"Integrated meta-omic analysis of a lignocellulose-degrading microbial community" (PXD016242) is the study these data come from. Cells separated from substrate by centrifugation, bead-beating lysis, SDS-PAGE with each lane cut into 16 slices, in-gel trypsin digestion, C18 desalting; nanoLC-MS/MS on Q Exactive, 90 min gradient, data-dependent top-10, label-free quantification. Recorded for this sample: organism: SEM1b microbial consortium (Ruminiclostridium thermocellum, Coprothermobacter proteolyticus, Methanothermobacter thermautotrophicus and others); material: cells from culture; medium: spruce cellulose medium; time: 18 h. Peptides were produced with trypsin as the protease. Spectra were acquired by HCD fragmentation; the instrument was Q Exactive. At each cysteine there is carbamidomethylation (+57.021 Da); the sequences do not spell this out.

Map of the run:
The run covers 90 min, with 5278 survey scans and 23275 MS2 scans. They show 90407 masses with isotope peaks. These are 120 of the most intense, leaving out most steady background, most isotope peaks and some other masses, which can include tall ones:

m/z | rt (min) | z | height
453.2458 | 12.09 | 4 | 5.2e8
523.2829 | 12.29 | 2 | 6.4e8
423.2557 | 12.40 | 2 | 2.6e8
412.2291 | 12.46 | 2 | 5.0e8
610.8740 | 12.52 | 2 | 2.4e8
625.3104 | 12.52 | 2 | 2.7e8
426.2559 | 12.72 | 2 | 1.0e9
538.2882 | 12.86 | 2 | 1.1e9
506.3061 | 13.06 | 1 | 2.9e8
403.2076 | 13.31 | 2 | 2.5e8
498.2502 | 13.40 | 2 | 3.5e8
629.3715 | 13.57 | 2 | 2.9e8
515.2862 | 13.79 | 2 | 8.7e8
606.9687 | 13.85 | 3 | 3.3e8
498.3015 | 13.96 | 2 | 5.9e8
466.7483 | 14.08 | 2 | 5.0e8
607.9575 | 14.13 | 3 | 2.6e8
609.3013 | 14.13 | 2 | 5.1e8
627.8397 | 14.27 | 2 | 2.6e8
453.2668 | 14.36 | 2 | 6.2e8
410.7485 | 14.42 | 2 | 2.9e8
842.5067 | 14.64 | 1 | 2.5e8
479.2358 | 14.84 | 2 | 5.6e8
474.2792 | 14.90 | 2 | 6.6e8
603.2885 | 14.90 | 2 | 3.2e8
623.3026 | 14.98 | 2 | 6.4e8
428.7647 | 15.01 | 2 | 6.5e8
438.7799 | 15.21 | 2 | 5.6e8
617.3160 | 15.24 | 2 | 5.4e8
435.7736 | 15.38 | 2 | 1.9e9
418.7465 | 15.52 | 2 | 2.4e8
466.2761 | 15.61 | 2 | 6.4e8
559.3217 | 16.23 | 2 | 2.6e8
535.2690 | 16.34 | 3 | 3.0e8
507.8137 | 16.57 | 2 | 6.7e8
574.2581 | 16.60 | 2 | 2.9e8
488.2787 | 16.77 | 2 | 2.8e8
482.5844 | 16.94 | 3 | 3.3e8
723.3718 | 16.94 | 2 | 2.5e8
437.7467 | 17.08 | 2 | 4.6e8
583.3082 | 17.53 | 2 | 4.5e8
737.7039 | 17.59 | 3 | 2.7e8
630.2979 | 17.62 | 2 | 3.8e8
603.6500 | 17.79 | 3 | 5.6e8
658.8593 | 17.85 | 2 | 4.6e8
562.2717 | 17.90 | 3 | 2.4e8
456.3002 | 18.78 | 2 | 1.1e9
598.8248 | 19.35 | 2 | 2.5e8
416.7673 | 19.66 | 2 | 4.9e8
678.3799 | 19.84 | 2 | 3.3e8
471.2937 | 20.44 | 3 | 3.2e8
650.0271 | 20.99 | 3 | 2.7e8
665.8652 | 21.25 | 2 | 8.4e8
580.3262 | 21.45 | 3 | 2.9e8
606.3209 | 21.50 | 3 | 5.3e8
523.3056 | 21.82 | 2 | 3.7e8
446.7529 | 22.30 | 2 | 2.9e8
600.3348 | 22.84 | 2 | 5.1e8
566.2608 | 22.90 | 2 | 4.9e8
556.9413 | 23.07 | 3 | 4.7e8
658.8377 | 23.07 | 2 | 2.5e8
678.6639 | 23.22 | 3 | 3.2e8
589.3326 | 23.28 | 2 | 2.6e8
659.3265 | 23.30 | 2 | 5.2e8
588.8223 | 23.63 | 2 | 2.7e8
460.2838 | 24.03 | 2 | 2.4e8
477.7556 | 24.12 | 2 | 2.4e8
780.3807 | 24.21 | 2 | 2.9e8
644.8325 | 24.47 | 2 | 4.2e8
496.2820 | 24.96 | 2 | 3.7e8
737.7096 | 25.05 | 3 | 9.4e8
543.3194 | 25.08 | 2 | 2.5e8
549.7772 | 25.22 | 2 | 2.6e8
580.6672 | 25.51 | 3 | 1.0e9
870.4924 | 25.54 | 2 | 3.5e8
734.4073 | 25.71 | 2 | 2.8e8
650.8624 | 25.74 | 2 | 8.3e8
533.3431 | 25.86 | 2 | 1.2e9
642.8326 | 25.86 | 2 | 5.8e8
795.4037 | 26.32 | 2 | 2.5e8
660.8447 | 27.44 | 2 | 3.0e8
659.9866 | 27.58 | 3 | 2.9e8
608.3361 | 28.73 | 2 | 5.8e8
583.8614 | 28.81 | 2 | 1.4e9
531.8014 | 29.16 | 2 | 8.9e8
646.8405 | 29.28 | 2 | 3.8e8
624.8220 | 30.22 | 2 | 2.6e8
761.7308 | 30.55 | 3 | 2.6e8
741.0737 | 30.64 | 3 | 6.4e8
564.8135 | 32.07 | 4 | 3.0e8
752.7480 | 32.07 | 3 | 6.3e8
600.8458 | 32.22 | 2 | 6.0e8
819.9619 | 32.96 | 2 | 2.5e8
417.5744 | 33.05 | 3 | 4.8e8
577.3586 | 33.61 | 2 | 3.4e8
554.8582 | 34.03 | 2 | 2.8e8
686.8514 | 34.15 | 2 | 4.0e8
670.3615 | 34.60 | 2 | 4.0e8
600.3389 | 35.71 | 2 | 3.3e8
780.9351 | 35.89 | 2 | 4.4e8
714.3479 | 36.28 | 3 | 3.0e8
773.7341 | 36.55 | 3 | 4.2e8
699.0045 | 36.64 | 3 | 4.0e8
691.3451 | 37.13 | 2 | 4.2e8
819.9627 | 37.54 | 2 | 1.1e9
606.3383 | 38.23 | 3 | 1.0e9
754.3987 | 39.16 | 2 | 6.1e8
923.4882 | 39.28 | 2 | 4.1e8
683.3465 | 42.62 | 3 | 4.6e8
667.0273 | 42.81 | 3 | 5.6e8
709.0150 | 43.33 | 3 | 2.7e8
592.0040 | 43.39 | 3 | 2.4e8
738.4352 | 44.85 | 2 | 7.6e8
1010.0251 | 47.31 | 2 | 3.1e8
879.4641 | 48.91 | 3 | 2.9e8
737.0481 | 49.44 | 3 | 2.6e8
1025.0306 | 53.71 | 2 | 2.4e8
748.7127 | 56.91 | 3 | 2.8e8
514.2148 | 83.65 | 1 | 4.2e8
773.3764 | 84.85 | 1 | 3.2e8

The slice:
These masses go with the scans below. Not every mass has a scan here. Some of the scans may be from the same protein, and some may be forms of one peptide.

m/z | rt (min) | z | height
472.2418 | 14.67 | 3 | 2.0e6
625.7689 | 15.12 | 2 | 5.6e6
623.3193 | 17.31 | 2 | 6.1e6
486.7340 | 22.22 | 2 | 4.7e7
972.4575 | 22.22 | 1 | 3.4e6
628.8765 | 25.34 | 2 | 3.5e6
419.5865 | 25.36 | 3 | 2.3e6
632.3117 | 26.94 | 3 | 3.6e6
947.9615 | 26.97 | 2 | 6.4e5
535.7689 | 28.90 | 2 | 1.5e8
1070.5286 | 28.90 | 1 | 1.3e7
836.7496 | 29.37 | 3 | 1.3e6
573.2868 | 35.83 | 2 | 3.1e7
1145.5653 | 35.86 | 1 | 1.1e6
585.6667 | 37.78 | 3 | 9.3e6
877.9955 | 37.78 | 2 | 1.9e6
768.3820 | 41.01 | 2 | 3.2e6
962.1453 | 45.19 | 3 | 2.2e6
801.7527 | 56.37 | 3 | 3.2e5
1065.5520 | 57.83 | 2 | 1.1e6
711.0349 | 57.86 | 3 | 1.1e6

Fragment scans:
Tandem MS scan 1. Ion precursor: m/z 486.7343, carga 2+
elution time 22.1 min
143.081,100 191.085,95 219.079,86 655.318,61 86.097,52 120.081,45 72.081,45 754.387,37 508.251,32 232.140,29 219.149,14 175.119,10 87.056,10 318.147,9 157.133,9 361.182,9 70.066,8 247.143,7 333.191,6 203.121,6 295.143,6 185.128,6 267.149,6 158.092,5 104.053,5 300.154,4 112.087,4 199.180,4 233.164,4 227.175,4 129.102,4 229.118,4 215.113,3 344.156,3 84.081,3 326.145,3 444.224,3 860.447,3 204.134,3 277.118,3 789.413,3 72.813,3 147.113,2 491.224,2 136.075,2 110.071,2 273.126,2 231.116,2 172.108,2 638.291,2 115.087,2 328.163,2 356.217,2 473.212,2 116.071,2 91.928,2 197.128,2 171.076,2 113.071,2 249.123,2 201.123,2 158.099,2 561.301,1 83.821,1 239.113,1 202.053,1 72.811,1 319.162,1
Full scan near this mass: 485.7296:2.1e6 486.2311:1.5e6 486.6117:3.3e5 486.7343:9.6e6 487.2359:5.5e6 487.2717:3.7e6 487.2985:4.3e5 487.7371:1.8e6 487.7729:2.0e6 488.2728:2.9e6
Ranking: {"SMVFFEGR": "99%"}
Protein: Uroporphyrinogen decarboxylase (URO-D) domain-containing protein (TEPIRE1_0323, F4LTG1, Tepidanaerobacter acetatoxydans)
Fragment annotation: 72.081: imm V, 104.053: imm M, 112.087: imm R-NH3, 120.081: imm F, 158.092: y1-NH3, 175.119: y1, 191.085: a2, 203.121: int(MV-CO), 215.113: y2-NH3, 219.079: b2, 219.149: int(VF-CO), 231.116: int(MV), 232.140: y2, 247.143: int(VF), 249.123: int(FE-CO), 267.149: int(FF-CO), 277.118: int(FE), 295.143: int(FF), 318.147: b3, 328.163: y5 2+, 344.156: y3-NH3, 361.182: y3, 491.224: y4-NH3, 508.251: y4, 638.291: y5-NH3, 655.318: y5, 754.387: y6

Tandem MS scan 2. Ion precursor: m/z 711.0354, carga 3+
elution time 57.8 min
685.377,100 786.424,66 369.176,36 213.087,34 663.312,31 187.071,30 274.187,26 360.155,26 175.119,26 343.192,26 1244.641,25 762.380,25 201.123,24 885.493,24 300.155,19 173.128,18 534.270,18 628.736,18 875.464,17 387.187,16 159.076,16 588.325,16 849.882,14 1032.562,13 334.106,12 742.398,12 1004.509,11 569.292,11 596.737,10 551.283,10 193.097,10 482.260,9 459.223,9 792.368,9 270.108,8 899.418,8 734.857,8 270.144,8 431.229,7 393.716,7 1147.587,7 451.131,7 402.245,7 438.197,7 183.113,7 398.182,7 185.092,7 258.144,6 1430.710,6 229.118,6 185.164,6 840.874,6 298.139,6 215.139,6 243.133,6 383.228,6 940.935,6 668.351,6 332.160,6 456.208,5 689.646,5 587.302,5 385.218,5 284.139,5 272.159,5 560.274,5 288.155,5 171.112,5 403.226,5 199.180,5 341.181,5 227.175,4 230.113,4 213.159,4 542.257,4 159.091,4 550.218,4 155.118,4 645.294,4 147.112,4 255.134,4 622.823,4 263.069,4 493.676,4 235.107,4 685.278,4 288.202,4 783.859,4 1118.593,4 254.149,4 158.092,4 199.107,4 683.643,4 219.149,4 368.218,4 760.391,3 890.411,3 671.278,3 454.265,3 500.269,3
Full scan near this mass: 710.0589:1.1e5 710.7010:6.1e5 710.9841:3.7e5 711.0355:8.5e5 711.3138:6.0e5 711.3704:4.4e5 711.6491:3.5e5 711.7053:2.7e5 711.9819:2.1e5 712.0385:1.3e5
Ranking: {"DAISLSIGEPDFVTPWNIR isolated at M+1": "99%"}
Protein: Aminotransferase (Cthe_0363, A3DCC2, Acetivibrio thermocellus)
Fragment annotation: 158.092: y1-NH3, 159.076: a2, 159.091: imm W, 171.112: int(IG), 173.128: int(IS-CO), 175.119: y1, 183.113: int(IS-H2O), 185.092: int(PD-CO), 187.071: b2, 199.107: int(TP), 201.123: int(IS), 213.087: int(PD), 258.144: int(SIG), 270.144: int(SLS-H2O), 272.159: a3, 284.139: int(PW), 288.155: int(SLS), 288.202: y2, 300.155: b3, 343.192: y5 2+, 360.155: int(PDF), 369.176: b4-H2O, 385.218: y3-NH3, 387.187: b4, 393.716: y6 2+, 398.182: int(PWN), 402.245: y3, 459.223: int(PDFV), 482.260: b5-H2O, 500.269: b5, 560.274: int(PDFVT), 569.292: b6-H2O, 587.302: b6, 588.325: y4, 622.823: y10 2+, 668.351: y5-NH3, 685.377: y5, 786.424: y6, 885.493: y7, 1032.562: y8, 1147.587: y9, 1244.641: y10, 1430.710: y12

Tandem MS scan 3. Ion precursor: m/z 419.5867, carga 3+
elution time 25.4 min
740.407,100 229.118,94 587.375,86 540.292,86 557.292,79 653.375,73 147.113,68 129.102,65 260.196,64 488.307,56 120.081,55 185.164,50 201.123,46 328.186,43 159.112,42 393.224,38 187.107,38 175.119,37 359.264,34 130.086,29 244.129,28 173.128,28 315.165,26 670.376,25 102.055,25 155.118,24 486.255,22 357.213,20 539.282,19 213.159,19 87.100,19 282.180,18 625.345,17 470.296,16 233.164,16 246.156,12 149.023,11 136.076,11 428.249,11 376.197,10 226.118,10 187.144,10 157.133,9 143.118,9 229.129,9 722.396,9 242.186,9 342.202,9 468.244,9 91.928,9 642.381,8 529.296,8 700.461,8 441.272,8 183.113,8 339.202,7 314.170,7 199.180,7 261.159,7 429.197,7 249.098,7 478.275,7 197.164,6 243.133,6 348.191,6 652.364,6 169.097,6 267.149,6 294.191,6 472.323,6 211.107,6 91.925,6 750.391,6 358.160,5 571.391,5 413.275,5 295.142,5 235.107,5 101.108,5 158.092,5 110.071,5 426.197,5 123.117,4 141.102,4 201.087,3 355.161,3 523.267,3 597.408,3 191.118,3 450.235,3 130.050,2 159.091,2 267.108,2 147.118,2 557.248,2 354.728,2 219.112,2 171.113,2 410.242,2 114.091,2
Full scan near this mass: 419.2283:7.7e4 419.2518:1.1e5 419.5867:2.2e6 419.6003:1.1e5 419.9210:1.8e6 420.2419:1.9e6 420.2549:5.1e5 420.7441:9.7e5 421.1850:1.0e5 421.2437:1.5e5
Ranking: {"KDLEAIVEVLK": "99%"}
Protein: Aminotransferase (Cthe_0363, A3DCC2, Acetivibrio thermocellus)
Fragment annotation: 101.108: a1, 102.055: imm E, 129.102: y1-H2O, 130.086: y1-NH3, 147.113: y1, 226.118: b2-H2O, 242.186: y2-H2O, 244.129: b2, 260.196: y2, 294.191: y5 2+, 314.170: int(LEA), 328.186: int(VEV), 339.202: b3-H2O, 342.202: int(IVE), 357.213: b3, 358.160: int(DLE), 359.264: y3, 429.197: int(DLEA), 441.272: int(IVEV), 468.244: b4-H2O, 470.296: y4-H2O, 486.255: b4, 488.307: y4, 529.296: a5, 539.282: b5-H2O, 557.292: b5, 587.375: y5, 642.381: a6, 652.364: b6-H2O, 670.376: b6, 700.461: y6
Probable co-eluting peptide: VSLFFAR, charge 2, m/z 420.24; its peaks: 175.119: y1, 187.107: b2, 246.156: y2, 393.224: y3, 540.292: y4, 653.375: y5, 740.407: y6

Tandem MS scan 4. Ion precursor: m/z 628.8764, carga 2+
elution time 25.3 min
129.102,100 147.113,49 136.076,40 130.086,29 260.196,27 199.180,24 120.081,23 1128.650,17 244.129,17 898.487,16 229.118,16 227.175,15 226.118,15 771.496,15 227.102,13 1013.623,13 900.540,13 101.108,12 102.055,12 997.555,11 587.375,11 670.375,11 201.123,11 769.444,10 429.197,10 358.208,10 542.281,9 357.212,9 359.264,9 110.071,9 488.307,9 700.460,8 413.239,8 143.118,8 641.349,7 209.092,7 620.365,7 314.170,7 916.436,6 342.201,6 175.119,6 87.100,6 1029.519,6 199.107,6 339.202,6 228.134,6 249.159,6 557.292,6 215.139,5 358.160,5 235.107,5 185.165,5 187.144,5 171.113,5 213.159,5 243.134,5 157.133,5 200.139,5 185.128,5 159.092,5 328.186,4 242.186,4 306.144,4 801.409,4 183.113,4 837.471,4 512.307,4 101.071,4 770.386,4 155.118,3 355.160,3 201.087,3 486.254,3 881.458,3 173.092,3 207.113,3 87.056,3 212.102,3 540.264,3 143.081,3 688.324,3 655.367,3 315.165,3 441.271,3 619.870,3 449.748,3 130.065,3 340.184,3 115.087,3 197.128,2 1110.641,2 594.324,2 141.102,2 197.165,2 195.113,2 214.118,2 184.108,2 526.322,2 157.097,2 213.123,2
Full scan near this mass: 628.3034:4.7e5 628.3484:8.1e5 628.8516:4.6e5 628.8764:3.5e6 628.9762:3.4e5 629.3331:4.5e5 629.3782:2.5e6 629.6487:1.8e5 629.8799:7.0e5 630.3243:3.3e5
The same neutral mass as scan 3, at another charge and at about the same time. The peaks in common include scan 3's b5, b6, y1, y2, y3, y4, y5 and y6.
Ranking: {"KDLEAIVEVLK": "99%"}
Protein: Aminotransferase (Cthe_0363, A3DCC2, Acetivibrio thermocellus)
Fragment annotation: 101.108: a1, 102.055: imm E, 129.102: y1-H2O, 130.086: y1-NH3, 147.113: y1, 157.133: int(AI-CO), 173.092: int(EA-CO), 185.128: int(AI), 185.165: int(IV-CO), 201.087: int(EA), 201.123: int(DL-CO), 213.159: int(IV), 215.139: int(LE-CO), 226.118: b2-H2O, 227.102: b2-NH3, 229.118: int(DL), 242.186: y2-H2O, 243.134: int(LE), 244.129: b2, 260.196: y2, 314.170: int(LEA), 328.186: int(VEV), 339.202: b3-H2O, 340.184: b3-NH3, 342.201: int(IVE), 357.212: b3, 358.160: int(DLE), 359.264: y3, 413.239: int(EAIV), 429.197: int(DLEA), 441.271: int(IVEV), 449.748: b8 2+, 486.254: b4, 488.307: y4, 540.264: b5-NH3, 557.292: b5, 587.375: y5, 619.870: prec-H2O 2+, 620.365: prec-NH3 2+, 670.375: b6, 700.460: y6, 769.444: b7, 771.496: y7, 881.458: b8-NH3, 898.487: b8, 900.540: y8, 997.555: b9, 1013.623: y9, 1110.641: b10, 1128.650: y10

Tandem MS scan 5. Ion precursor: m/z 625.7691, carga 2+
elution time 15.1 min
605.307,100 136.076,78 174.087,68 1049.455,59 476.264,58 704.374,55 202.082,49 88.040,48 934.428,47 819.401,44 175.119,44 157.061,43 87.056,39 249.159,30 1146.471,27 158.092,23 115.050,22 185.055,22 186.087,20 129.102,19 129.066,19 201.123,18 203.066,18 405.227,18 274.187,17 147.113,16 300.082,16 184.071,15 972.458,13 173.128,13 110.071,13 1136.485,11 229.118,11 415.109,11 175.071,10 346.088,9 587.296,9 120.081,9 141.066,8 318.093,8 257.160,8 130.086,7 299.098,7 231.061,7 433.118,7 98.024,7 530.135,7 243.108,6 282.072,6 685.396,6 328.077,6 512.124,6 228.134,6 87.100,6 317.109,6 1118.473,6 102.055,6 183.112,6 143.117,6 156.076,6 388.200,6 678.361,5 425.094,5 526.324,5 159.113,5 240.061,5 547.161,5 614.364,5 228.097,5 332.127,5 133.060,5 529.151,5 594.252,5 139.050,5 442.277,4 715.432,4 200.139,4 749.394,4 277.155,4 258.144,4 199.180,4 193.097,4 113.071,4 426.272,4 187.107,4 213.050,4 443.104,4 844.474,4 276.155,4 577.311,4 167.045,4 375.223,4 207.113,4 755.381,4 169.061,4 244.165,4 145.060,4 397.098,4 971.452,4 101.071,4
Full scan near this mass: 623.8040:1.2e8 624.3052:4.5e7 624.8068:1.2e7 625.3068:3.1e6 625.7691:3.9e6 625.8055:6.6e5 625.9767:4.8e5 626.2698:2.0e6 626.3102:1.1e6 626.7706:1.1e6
Ranking: {"NSDDDVEAMVR": "99%"}
Protein: Aminotransferase (Cthe_0363, A3DCC2, Acetivibrio thermocellus)
Fragment annotation: 87.056: a1, 88.040: imm D, 102.055: imm E, 158.092: y1-NH3, 174.087: a2, 175.071: int(SD-CO), 175.119: y1, 184.071: b2-H2O, 185.055: b2-NH3, 202.082: b2, 203.066: int(SD), 229.118: int(VE), 231.061: int(DD), 257.160: y2-NH3, 274.187: y2, 299.098: b3-H2O, 300.082: b3-NH3, 317.109: b3, 318.093: int(SDD), 332.127: int(EAM), 346.088: int(DDD), 388.200: y3-NH3, 405.227: y3, 415.109: b4-NH3, 433.118: int(SDDD), 476.264: y4, 529.151: b5-H2O, 530.135: b5-NH3, 547.161: b5, 587.296: y5-H2O, 605.307: y5, 704.374: y6, 819.401: y7, 934.428: y8, 1049.455: y9, 1118.473: y10-H2O, 1136.485: y10
Probable co-eluting peptide: LSGNEATAIAM[Oxidation]R, charge 2, m/z 625.31; its peaks: 201.123: b2, 258.144: b3, 577.311: y5, 678.361: y6, 749.394: y7

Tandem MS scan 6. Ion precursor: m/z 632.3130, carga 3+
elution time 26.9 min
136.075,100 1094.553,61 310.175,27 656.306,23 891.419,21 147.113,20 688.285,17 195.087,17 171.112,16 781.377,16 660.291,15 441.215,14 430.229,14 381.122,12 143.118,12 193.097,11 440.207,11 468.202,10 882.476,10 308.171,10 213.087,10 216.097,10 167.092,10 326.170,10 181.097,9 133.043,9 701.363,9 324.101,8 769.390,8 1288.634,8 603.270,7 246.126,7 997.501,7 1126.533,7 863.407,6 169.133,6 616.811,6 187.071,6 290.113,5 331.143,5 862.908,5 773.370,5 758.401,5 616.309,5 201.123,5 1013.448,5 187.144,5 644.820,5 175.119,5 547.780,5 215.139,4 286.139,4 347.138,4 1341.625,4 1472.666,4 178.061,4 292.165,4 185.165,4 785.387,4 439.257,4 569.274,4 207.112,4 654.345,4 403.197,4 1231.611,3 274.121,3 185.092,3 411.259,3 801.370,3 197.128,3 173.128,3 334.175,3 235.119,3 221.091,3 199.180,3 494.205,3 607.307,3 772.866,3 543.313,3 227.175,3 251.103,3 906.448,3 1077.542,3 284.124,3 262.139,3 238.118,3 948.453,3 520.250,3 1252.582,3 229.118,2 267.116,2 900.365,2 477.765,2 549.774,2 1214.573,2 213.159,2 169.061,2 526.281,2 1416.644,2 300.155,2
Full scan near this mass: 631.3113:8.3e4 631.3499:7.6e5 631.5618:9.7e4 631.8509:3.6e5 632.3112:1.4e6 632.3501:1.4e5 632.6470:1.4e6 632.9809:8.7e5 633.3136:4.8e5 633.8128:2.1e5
Ranking: {"LGYCLGHPDLISQMYK": "99%"}
Protein: Aminotransferase (Cthe_0363, A3DCC2, Acetivibrio thermocellus)
Fragment annotation: 133.043: imm C(cam), 136.075: imm Y, 143.118: a2, 147.113: y1, 167.092: int(GH-CO), 171.112: b2, 173.128: int(IS-CO), 185.092: int(PD-CO), 193.097: int(GY-CO), 195.087: int(GH), 199.180: int(LI-CO), 201.123: int(IS), 213.087: int(PD), 216.097: int(SQ), 221.091: int(GY), 227.175: int(LI), 229.118: int(DL), 235.119: int(HP), 246.126: int(CL-CO), 274.121: int(CL), 292.165: y2-H2O, 308.171: int(LGH), 310.175: y2, 324.101: int(YC), 326.170: int(PDL), 331.143: int(CLG), 334.175: b3, 347.138: int(SQM), 381.122: int(GYC), 439.257: int(PDLI), 441.215: y3, 468.202: int(CLGH), 494.205: b4, 547.780: y9 2+, 569.274: y4, 607.307: y10-H2O 2+, 616.309: y10 2+, 616.811: y10 2+ 13C, 644.820: y11 2+, 654.345: int(PDLISQ), 656.306: y5, 701.363: y12 2+, 769.390: y6, 772.866: y13-NH3 2+, 773.370: a7, 781.377: y13 2+, 801.370: b7, 862.908: y14 2+, 863.407: y14 2+ 13C, 882.476: y7, 891.419: y15 2+, 997.501: y8, 1013.448: b9, 1094.553: y9, 1126.533: b10, 1231.611: y10, 1288.634: y11

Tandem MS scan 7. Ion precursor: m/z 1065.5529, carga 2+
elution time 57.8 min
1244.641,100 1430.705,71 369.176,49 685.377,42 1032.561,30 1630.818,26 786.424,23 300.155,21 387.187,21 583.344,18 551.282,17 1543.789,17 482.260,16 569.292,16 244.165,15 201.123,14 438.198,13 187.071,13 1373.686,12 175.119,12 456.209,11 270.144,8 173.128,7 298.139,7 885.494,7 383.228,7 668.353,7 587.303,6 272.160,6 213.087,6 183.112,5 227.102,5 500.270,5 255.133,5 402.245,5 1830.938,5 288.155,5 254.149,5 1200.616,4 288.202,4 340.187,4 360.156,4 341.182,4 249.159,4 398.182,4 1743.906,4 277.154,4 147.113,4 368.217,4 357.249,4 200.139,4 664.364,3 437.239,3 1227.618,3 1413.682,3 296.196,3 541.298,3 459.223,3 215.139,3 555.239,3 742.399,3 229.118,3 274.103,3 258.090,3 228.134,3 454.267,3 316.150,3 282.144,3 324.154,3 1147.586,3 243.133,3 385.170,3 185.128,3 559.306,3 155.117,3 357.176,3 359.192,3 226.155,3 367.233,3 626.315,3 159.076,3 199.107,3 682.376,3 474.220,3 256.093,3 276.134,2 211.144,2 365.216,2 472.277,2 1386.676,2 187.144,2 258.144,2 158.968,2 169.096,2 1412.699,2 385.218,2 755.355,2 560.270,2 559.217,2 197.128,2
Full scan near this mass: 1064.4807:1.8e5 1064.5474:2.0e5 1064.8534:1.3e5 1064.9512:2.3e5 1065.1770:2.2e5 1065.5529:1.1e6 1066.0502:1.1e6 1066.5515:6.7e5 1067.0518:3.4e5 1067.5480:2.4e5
Ranking: {"DAISLSIGEPDFVTPWNIR": "90%"}
Protein: Aminotransferase (Cthe_0363, A3DCC2, Acetivibrio thermocellus)
Fragment annotation: 159.076: a2, 173.128: int(IS-CO), 175.119: y1, 183.112: int(IS-H2O), 185.128: int(AI), 187.071: b2, 199.107: int(TP), 200.139: int(NI-CO), 201.123: int(IS), 213.087: int(PD), 227.102: int(EP), 228.134: int(NI), 258.144: int(SIG), 270.144: int(SLS-H2O), 272.160: a3, 282.144: b3-H2O, 288.155: int(SLS), 288.202: y2, 300.155: b3, 359.192: a4, 360.156: int(PDF), 369.176: b4-H2O, 385.218: y3-NH3, 387.187: b4, 398.182: int(PWN), 402.245: y3, 459.223: int(PDFV), 472.277: a5, 482.260: b5-H2O, 500.270: b5, 559.306: a6, 560.270: int(PDFVT), 569.292: b6-H2O, 587.303: b6, 668.353: y5-NH3, 682.376: b7-H2O, 685.377: y5, 786.424: y6, 885.494: y7, 1032.561: y8, 1147.586: y9, 1227.618: y10-NH3, 1244.641: y10, 1373.686: y11, 1412.699: y12-H2O, 1413.682: y12-NH3, 1430.705: y12, 1543.789: y13, 1630.818: y14, 1743.906: y15, 1830.938: y16

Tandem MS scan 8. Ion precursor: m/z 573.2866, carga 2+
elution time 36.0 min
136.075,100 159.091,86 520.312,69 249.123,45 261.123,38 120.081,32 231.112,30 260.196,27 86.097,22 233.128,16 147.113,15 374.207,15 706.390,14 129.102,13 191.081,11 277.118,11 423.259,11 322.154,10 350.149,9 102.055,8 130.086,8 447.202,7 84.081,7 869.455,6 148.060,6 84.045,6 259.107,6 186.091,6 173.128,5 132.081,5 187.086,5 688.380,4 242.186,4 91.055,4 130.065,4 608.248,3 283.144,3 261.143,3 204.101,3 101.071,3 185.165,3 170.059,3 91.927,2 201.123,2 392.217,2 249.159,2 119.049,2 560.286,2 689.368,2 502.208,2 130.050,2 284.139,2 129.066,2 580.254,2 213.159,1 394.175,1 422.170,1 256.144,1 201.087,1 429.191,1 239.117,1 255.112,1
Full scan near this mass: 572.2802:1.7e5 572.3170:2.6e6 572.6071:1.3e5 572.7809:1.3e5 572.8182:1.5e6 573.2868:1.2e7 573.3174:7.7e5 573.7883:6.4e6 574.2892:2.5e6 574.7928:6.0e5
Ranking: {"EFYWPYLK": "99%"}
Protein: Uroporphyrinogen decarboxylase (URO-D) domain-containing protein (TEPIRE1_0323, F4LTG1, Tepidanaerobacter acetatoxydans)
Fragment annotation: 84.045: imm E-H2O, 84.081: imm K-NH3, 86.097: imm L/I, 102.055: a1, 120.081: imm F, 129.102: y1-H2O, 130.086: y1-NH3, 136.075: imm Y, 147.113: y1, 159.091: imm W, 233.128: int(PY-CO), 242.186: y2-H2O, 249.123: a2, 256.144: int(WP-CO), 259.107: b2-H2O, 260.196: y2, 261.123: int(PY), 277.118: b2, 284.139: int(WP), 322.154: int(YW-CO), 350.149: int(YW), 374.207: int(PYL), 422.170: b3-H2O, 423.259: y3, 447.202: int(YWP), 520.312: y4, 560.286: int(WPYL), 608.248: b4-H2O, 689.368: y5-NH3, 706.390: y5, 869.455: y6

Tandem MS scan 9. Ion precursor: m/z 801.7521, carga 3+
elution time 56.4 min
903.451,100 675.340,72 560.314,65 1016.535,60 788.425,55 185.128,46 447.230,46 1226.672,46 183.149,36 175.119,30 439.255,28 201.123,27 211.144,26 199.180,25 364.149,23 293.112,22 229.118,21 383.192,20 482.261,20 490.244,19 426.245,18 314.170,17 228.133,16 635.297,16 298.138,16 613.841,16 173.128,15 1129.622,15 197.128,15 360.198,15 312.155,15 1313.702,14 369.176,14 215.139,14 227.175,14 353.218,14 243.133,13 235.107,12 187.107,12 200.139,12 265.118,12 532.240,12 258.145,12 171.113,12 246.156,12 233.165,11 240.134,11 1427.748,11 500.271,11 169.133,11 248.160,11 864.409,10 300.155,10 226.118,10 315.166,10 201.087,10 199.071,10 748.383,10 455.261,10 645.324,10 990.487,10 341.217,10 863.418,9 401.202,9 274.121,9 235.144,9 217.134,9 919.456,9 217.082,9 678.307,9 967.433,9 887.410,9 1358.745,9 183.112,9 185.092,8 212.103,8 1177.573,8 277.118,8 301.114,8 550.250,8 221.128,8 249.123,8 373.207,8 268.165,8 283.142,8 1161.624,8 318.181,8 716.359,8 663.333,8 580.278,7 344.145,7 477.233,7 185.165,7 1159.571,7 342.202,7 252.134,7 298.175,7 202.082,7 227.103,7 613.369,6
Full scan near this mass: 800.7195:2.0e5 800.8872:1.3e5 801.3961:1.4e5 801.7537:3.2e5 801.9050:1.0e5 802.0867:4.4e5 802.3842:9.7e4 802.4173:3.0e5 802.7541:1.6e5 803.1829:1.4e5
Ranking: {"ALESVYEALNSPLLDLDISNAR": "99%"}
Protein: Cell division protein FtsZ (ftsZ, O27712, Methanothermobacter thermautotrophicus)
Fragment annotation: 173.128: int(IS-CO), 175.119: y1, 183.112: int(IS-H2O), 183.149: int(PL-CO), 185.092: int(SP), 185.128: b2, 187.107: int(SV), 199.071: int(ES-H2O), 199.180: int(LL-CO), 200.139: int(LN-CO), 201.087: int(EA), 201.123: int(IS), 202.082: int(NS), 211.144: int(PL), 215.139: int(LE-CO), 217.082: int(ES), 227.175: int(LL), 228.133: int(LN), 229.118: int(LD), 243.133: int(LE), 246.156: y2, 265.118: int(YE-CO), 293.112: int(YE), 298.175: int(SPL), 314.170: b3, 315.166: int(LNS), 342.202: int(LLD), 344.145: int(DLD), 360.198: y3, 364.149: int(YEA), 373.207: a4, 383.192: b4-H2O, 401.202: b4, 439.255: int(PLLD), 447.230: y4, 477.233: int(YEAL), 482.261: b5-H2O, 500.271: b5, 560.314: y5, 613.841: y11 2+, 645.324: b6-H2O, 663.333: b6, 675.340: y6, 788.425: y7, 863.418: b8, 903.451: y8, 1016.535: y9, 1129.622: y10, 1159.571: b11-H2O, 1177.573: b11, 1226.672: y11, 1313.702: y12, 1427.748: y13

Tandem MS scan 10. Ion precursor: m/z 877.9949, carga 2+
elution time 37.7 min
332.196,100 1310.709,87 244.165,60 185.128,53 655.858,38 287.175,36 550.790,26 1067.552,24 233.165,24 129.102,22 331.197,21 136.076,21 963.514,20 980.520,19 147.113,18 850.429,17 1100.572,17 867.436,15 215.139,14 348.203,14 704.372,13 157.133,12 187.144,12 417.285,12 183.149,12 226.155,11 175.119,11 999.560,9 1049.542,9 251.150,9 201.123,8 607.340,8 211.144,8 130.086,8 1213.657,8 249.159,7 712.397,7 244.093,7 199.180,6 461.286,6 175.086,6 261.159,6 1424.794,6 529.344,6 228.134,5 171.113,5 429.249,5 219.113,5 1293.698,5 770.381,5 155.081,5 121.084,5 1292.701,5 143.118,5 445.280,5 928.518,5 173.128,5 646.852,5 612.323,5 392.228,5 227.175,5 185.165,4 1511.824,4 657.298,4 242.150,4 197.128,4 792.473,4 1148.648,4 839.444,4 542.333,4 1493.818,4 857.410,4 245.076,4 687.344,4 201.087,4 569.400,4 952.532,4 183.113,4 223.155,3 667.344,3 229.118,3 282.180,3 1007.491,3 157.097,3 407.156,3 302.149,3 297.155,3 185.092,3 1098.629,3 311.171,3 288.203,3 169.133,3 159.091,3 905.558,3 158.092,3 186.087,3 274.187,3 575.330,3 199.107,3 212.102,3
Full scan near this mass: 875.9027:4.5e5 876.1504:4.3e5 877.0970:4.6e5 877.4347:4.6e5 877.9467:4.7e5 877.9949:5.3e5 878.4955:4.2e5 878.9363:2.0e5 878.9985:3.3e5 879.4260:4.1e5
Ranking: {"IAFIPLHLNEYLSPK": "99%"}
Protein: Uroporphyrinogen decarboxylase (URO-D) domain-containing protein (TEPIRE1_0323, F4LTG1, Tepidanaerobacter acetatoxydans)
Fragment annotation: 129.102: y1-H2O, 130.086: y1-NH3, 136.076: imm Y, 147.113: y1, 157.097: int(SP-CO), 157.133: a2, 173.128: int(LS-CO), 183.113: int(LS-H2O), 183.149: int(IP-CO), 185.092: int(SP), 185.128: b2, 201.123: int(LS), 211.144: int(IP), 219.113: int(AF), 223.155: int(LH-CO), 226.155: y2-H2O, 228.134: int(LN), 233.165: int(FI-CO), 244.093: int(NE), 244.165: y2, 251.150: int(LH), 261.159: int(FI), 331.197: y3, 332.196: b3, 348.203: int(PLH), 407.156: int(NEY), 417.285: a4, 429.249: int(AFIP), 445.280: b4, 461.286: int(IPLH), 542.333: b5, 550.790: y9 2+, 575.330: int(PLHLN), 607.340: y5, 646.852: y11-H2O 2+, 655.858: y11 2+, 704.372: int(PLHLNE), 712.397: y12 2+, 792.473: b7, 850.429: y7, 905.558: b8, 963.514: y8, 1100.572: y9, 1148.648: b10, 1213.657: y10, 1292.701: y11-H2O, 1293.698: b11-H2O, 1310.709: y11, 1424.794: b12, 1493.818: b13-H2O, 1511.824: b13

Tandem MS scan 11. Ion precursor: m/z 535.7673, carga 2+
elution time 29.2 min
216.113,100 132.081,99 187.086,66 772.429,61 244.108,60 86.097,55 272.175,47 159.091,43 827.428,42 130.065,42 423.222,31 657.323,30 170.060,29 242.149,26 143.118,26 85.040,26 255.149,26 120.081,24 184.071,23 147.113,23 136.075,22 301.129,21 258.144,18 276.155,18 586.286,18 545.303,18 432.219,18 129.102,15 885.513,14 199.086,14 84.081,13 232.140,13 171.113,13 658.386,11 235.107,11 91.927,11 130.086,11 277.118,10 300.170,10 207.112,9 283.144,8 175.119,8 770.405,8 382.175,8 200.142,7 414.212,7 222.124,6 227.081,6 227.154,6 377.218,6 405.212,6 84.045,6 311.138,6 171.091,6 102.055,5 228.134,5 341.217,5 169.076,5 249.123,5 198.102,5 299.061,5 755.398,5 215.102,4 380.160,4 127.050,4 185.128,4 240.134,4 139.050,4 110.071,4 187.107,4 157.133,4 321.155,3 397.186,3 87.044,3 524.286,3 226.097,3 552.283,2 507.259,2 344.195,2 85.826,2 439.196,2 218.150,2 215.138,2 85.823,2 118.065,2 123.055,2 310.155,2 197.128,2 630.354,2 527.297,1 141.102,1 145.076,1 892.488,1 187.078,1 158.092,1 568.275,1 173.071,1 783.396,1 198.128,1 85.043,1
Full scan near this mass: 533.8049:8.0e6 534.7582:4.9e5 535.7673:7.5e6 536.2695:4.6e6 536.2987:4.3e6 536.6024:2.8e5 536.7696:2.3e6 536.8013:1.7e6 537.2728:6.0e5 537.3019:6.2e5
Ranking: {"GWGIAYFEK": "99%"}
Protein: Uroporphyrinogen decarboxylase (URO-D) domain-containing protein (TEPIRE1_0323, F4LTG1, Tepidanaerobacter acetatoxydans)
Fragment annotation: 84.045: imm E-H2O, 84.081: imm K-NH3, 86.097: imm L/I, 102.055: imm E, 120.081: imm F, 129.102: y1-H2O, 130.086: y1-NH3, 136.075: imm Y, 147.113: y1, 159.091: imm W, 216.113: a2, 226.097: b2-H2O, 242.149: int(GIA), 244.108: b2, 258.144: y2-H2O, 276.155: y2, 301.129: b3, 382.175: int(AYF), 405.212: y3-H2O, 414.212: b4, 423.222: y3, 507.259: y8 2+, 568.275: y4-H2O, 586.286: y4, 657.323: y5, 770.405: y6, 827.428: y7

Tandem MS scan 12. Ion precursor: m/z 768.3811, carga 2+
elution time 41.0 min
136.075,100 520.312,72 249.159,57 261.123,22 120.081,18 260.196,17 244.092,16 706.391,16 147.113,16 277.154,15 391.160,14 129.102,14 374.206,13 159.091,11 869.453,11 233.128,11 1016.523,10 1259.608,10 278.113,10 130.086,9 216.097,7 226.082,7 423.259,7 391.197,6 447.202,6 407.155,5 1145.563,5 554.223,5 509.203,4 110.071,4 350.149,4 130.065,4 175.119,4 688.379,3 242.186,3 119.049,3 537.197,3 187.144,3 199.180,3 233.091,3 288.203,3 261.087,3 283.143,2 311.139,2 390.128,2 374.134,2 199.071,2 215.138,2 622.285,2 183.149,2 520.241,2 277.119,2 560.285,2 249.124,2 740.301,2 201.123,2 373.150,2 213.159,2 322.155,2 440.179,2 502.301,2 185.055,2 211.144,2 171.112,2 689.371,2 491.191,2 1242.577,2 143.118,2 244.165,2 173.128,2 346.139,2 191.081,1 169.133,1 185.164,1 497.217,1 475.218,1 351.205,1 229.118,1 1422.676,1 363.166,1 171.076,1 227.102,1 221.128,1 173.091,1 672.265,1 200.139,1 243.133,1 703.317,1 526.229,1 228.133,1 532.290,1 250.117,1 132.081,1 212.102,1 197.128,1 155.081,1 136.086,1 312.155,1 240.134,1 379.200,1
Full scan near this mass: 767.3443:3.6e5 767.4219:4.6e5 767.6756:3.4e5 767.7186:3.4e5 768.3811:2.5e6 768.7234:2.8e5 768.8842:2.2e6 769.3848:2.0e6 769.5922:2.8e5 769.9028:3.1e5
Against scan 8, the neutral mass is about 390.19 Da heavier. Recurring here: that scan's y1, y2, y3, y4, y5 and y6.
Ranking: {"LYNEFYWPYLK": "99%"}
Protein: Uroporphyrinogen decarboxylase (URO-D) domain-containing protein (TEPIRE1_0323, F4LTG1, Tepidanaerobacter acetatoxydans)
Fragment annotation: 120.081: imm F, 129.102: y1-H2O, 130.086: y1-NH3, 136.075: imm Y, 147.113: y1, 159.091: imm W, 216.097: int(NE-CO), 226.082: int(NE-H2O), 233.128: int(PY-CO), 242.186: y2-H2O, 244.092: int(NE), 249.124: int(EF-CO), 249.159: a2, 250.117: int(YN-CO), 260.196: y2, 261.123: int(PY), 277.119: int(EF), 277.154: b2, 278.113: int(YN), 283.143: int(FY-CO), 311.139: int(FY), 322.155: int(YW-CO), 350.149: int(YW), 373.150: int(NEF-H2O), 374.206: int(PYL), 391.160: int(NEF), 391.197: b3, 407.155: int(YNE), 423.259: y3, 440.179: int(EFY), 447.202: int(YWP), 497.217: int(FYW), 502.301: y4-H2O, 520.241: b4, 520.312: y4, 554.223: int(YNEF), 560.285: int(WPYL), 689.371: y5-NH3, 706.391: y5, 869.453: y6, 1016.523: y7, 1145.563: y8, 1242.577: y9-NH3, 1259.608: y9, 1422.676: y10

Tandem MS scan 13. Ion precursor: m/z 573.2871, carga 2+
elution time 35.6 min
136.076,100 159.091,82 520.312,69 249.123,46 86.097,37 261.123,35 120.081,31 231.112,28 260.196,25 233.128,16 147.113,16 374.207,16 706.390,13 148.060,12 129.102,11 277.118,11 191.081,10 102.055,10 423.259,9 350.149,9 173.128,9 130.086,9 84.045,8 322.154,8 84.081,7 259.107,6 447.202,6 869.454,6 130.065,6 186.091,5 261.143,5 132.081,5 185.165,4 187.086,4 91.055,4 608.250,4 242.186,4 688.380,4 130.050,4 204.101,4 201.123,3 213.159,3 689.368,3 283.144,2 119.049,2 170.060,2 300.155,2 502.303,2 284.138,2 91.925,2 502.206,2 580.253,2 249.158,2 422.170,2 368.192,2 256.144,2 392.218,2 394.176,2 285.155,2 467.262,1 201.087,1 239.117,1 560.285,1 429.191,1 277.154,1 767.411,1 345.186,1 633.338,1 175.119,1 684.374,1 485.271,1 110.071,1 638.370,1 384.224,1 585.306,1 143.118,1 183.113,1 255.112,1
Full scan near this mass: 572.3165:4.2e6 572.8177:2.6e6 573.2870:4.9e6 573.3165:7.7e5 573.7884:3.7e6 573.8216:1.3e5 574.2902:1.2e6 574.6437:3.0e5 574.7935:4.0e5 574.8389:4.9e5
Same precursor as scan 8 and at about the same time. Shared peaks include that scan's b2, y1, y2, y3, y4, y5 and y6.
Ranking: {"EFYWPYLK": "99%"}
Protein: Uroporphyrinogen decarboxylase (URO-D) domain-containing protein (TEPIRE1_0323, F4LTG1, Tepidanaerobacter acetatoxydans)
Fragment annotation: 84.045: imm E-H2O, 84.081: imm K-NH3, 86.097: imm L/I, 102.055: a1, 120.081: imm F, 129.102: y1-H2O, 130.086: y1-NH3, 136.076: imm Y, 147.113: y1, 159.091: imm W, 233.128: int(PY-CO), 242.186: y2-H2O, 249.123: a2, 249.158: int(YL-CO), 256.144: int(WP-CO), 259.107: b2-H2O, 260.196: y2, 261.123: int(PY), 277.118: b2, 277.154: int(YL), 284.138: int(WP), 322.154: int(YW-CO), 345.186: y5-NH3 2+, 350.149: int(YW), 374.207: int(PYL), 422.170: b3-H2O, 423.259: y3, 447.202: int(YWP), 502.303: y4-H2O, 520.312: y4, 560.285: int(WPYL), 608.250: b4-H2O, 689.368: y5-NH3, 706.390: y5, 869.454: y6

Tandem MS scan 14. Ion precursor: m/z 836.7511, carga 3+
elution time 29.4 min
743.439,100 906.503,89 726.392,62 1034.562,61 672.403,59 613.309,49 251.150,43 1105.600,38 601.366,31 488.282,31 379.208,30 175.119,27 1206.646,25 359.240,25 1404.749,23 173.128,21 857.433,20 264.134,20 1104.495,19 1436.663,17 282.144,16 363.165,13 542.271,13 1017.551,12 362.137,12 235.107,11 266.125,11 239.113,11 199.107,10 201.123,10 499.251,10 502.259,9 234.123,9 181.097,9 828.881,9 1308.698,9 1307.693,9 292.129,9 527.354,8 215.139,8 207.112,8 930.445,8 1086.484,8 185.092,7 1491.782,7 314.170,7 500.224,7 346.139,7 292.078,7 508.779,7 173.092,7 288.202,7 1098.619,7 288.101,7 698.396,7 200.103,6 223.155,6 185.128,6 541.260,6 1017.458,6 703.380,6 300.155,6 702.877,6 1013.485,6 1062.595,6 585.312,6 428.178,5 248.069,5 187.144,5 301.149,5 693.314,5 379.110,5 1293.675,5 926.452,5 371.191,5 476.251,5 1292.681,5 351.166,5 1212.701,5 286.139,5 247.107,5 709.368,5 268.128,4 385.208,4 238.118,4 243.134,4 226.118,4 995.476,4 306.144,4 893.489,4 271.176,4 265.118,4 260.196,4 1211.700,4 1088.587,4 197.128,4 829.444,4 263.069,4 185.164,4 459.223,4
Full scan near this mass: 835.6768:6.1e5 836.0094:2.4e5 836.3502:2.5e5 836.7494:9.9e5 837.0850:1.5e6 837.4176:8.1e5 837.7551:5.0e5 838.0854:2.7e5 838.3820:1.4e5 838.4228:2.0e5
Ranking: {"IHQYAIMCSPTTAQYAAIEALR": "99%"}
Protein: Aminotransferase (Cthe_0363, A3DCC2, Acetivibrio thermocellus)
Fragment annotation: 173.092: int(TA), 175.119: y1, 181.097: int(PT-H2O), 185.092: int(SP), 185.128: int(AI), 199.107: int(PT), 200.103: int(AQ), 207.112: int(YA-CO), 215.139: int(IE-CO), 223.155: a2, 235.107: int(YA), 243.134: int(IE), 248.069: int(CS), 251.150: b2, 264.134: int(QY-CO), 266.125: int(HQ), 268.128: int(SPT-H2O), 271.176: y2-NH3, 282.144: int(PTT-H2O), 286.139: int(SPT), 288.202: y2, 292.078: int(MC), 292.129: int(QY), 300.155: int(PTT), 301.149: int(TAQ), 306.144: int(YAA), 314.170: int(AIE), 359.240: y3, 363.165: int(QYA), 371.191: int(PTTA), 379.110: int(MCS), 379.208: b3, 385.208: int(AAIE), 476.251: int(QYAI), 488.282: y4, 499.251: int(PTTAQ), 500.224: int(HQYA), 508.779: y9-H2O 2+, 542.271: b4, 585.312: a5, 601.366: y5, 613.309: b5, 672.403: y6, 693.314: b12-H2O 2+, 698.396: a6, 702.877: y13 2+, 703.380: y13 2+ 13C, 709.368: b6-NH3, 726.392: b6, 743.439: y7, 857.433: b7, 906.503: y8, 1017.458: b8, 1034.562: y9, 1086.484: b9-H2O, 1104.495: b9, 1105.600: y10, 1206.646: y11, 1307.693: y12, 1308.698: y12 13C, 1404.749: y13, 1491.782: y14

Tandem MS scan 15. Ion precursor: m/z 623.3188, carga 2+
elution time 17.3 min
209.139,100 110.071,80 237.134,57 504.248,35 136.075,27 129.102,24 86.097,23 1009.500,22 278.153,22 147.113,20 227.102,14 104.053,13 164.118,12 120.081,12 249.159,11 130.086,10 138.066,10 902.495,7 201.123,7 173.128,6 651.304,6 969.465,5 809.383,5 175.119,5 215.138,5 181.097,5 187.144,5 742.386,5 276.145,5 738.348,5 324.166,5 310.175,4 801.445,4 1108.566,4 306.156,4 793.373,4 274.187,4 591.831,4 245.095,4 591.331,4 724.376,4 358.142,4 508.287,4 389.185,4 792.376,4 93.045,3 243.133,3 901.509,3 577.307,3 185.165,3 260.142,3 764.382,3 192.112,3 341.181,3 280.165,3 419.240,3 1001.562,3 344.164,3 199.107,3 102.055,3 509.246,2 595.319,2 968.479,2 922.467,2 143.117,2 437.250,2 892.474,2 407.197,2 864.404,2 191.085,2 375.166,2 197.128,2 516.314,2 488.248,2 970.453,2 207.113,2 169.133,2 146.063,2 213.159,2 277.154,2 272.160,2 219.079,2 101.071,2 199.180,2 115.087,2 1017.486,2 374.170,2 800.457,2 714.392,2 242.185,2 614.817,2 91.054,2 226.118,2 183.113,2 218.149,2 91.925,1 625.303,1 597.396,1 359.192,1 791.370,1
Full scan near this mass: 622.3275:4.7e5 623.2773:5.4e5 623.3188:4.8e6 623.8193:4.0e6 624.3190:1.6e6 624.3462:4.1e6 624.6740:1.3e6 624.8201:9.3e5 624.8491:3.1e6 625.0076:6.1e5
Ranking: {"HVSIASFPEMK": "99%"}
Protein: Aminotransferase (Cthe_0363, A3DCC2, Acetivibrio thermocellus)
Fragment annotation: 86.097: imm L/I, 102.055: imm E, 104.053: imm M, 110.071: imm H, 120.081: imm F, 129.102: y1-H2O, 130.086: y1-NH3, 147.113: y1, 173.128: int(SI-CO), 183.113: int(SI-H2O), 199.107: int(PE-CO), 201.123: int(SI), 209.139: a2, 227.102: int(PE), 237.134: b2, 260.142: y2-H2O, 272.160: int(SIA), 278.153: y2, 306.156: b3-H2O, 324.166: b3, 358.142: int(PEM), 359.192: int(SIAS), 374.170: int(FPE), 389.185: y3-H2O, 407.197: y3, 419.240: b4-H2O, 437.250: b4, 504.248: y4, 508.287: b5, 577.307: b6-H2O, 595.319: b6, 714.392: a7, 724.376: b7-H2O, 738.348: y6, 742.386: b7, 791.370: y7-H2O, 809.383: y7, 922.467: y8, 968.479: b9, 1009.500: y9, 1108.566: y10

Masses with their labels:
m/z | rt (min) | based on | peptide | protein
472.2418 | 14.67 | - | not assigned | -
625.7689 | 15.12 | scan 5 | NSDDDVEAMVR | Aminotransferase (A3DCC2)
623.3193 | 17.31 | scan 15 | HVSIASFPEMK | Aminotransferase (A3DCC2)
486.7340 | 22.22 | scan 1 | SMVFFEGR | Uroporphyrinogen decarboxylase (URO-D) domain-containing protein (F4LTG1)
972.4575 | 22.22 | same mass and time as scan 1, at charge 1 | SMVFFEGR | Uroporphyrinogen decarboxylase (URO-D) domain-containing protein (F4LTG1)
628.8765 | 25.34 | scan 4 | KDLEAIVEVLK | Aminotransferase (A3DCC2)
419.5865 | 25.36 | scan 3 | KDLEAIVEVLK | Aminotransferase (A3DCC2)
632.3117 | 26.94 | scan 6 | LGYCLGHPDLISQMYK | Aminotransferase (A3DCC2)
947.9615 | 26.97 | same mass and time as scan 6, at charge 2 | LGYCLGHPDLISQMYK | Aminotransferase (A3DCC2)
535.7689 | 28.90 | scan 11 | GWGIAYFEK | Uroporphyrinogen decarboxylase (URO-D) domain-containing protein (F4LTG1)
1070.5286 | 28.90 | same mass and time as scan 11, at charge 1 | GWGIAYFEK | Uroporphyrinogen decarboxylase (URO-D) domain-containing protein (F4LTG1)
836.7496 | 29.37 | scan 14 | IHQYAIMCSPTTAQYAAIEALR | Aminotransferase (A3DCC2)
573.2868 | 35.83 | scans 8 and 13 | EFYWPYLK | Uroporphyrinogen decarboxylase (URO-D) domain-containing protein (F4LTG1)
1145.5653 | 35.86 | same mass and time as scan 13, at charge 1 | EFYWPYLK | Uroporphyrinogen decarboxylase (URO-D) domain-containing protein (F4LTG1)
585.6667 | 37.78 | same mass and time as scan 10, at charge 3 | IAFIPLHLNEYLSPK | Uroporphyrinogen decarboxylase (URO-D) domain-containing protein (F4LTG1)
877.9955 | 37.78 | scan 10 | IAFIPLHLNEYLSPK | Uroporphyrinogen decarboxylase (URO-D) domain-containing protein (F4LTG1)
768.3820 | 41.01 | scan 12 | LYNEFYWPYLK | Uroporphyrinogen decarboxylase (URO-D) domain-containing protein (F4LTG1)
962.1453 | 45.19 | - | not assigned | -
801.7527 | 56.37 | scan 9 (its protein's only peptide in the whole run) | ALESVYEALNSPLLDLDISNAR | ftsZ (rests on one peptide)
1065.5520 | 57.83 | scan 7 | DAISLSIGEPDFVTPWNIR | Aminotransferase (A3DCC2)
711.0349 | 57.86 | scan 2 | DAISLSIGEPDFVTPWNIR isolated at M+1 | Aminotransferase (A3DCC2)

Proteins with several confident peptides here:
- Scans 1, 8, 10, 11, 12 and 13: 5 peptides of Uroporphyrinogen decarboxylase (URO-D) domain-containing protein (TEPIRE1_0323, F4LTG1, Tepidanaerobacter acetatoxydans). These scans cover residues 261-286, 299-306 and 320-328 of its 409 residues.
- Scans 2, 3, 4, 5, 6, 7, 14 and 15: 6 peptides of Aminotransferase (Cthe_0363, A3DCC2, Acetivibrio thermocellus). These scans cover residues 31-49, 184-194, 215-225 and 245-293 of its 390 residues.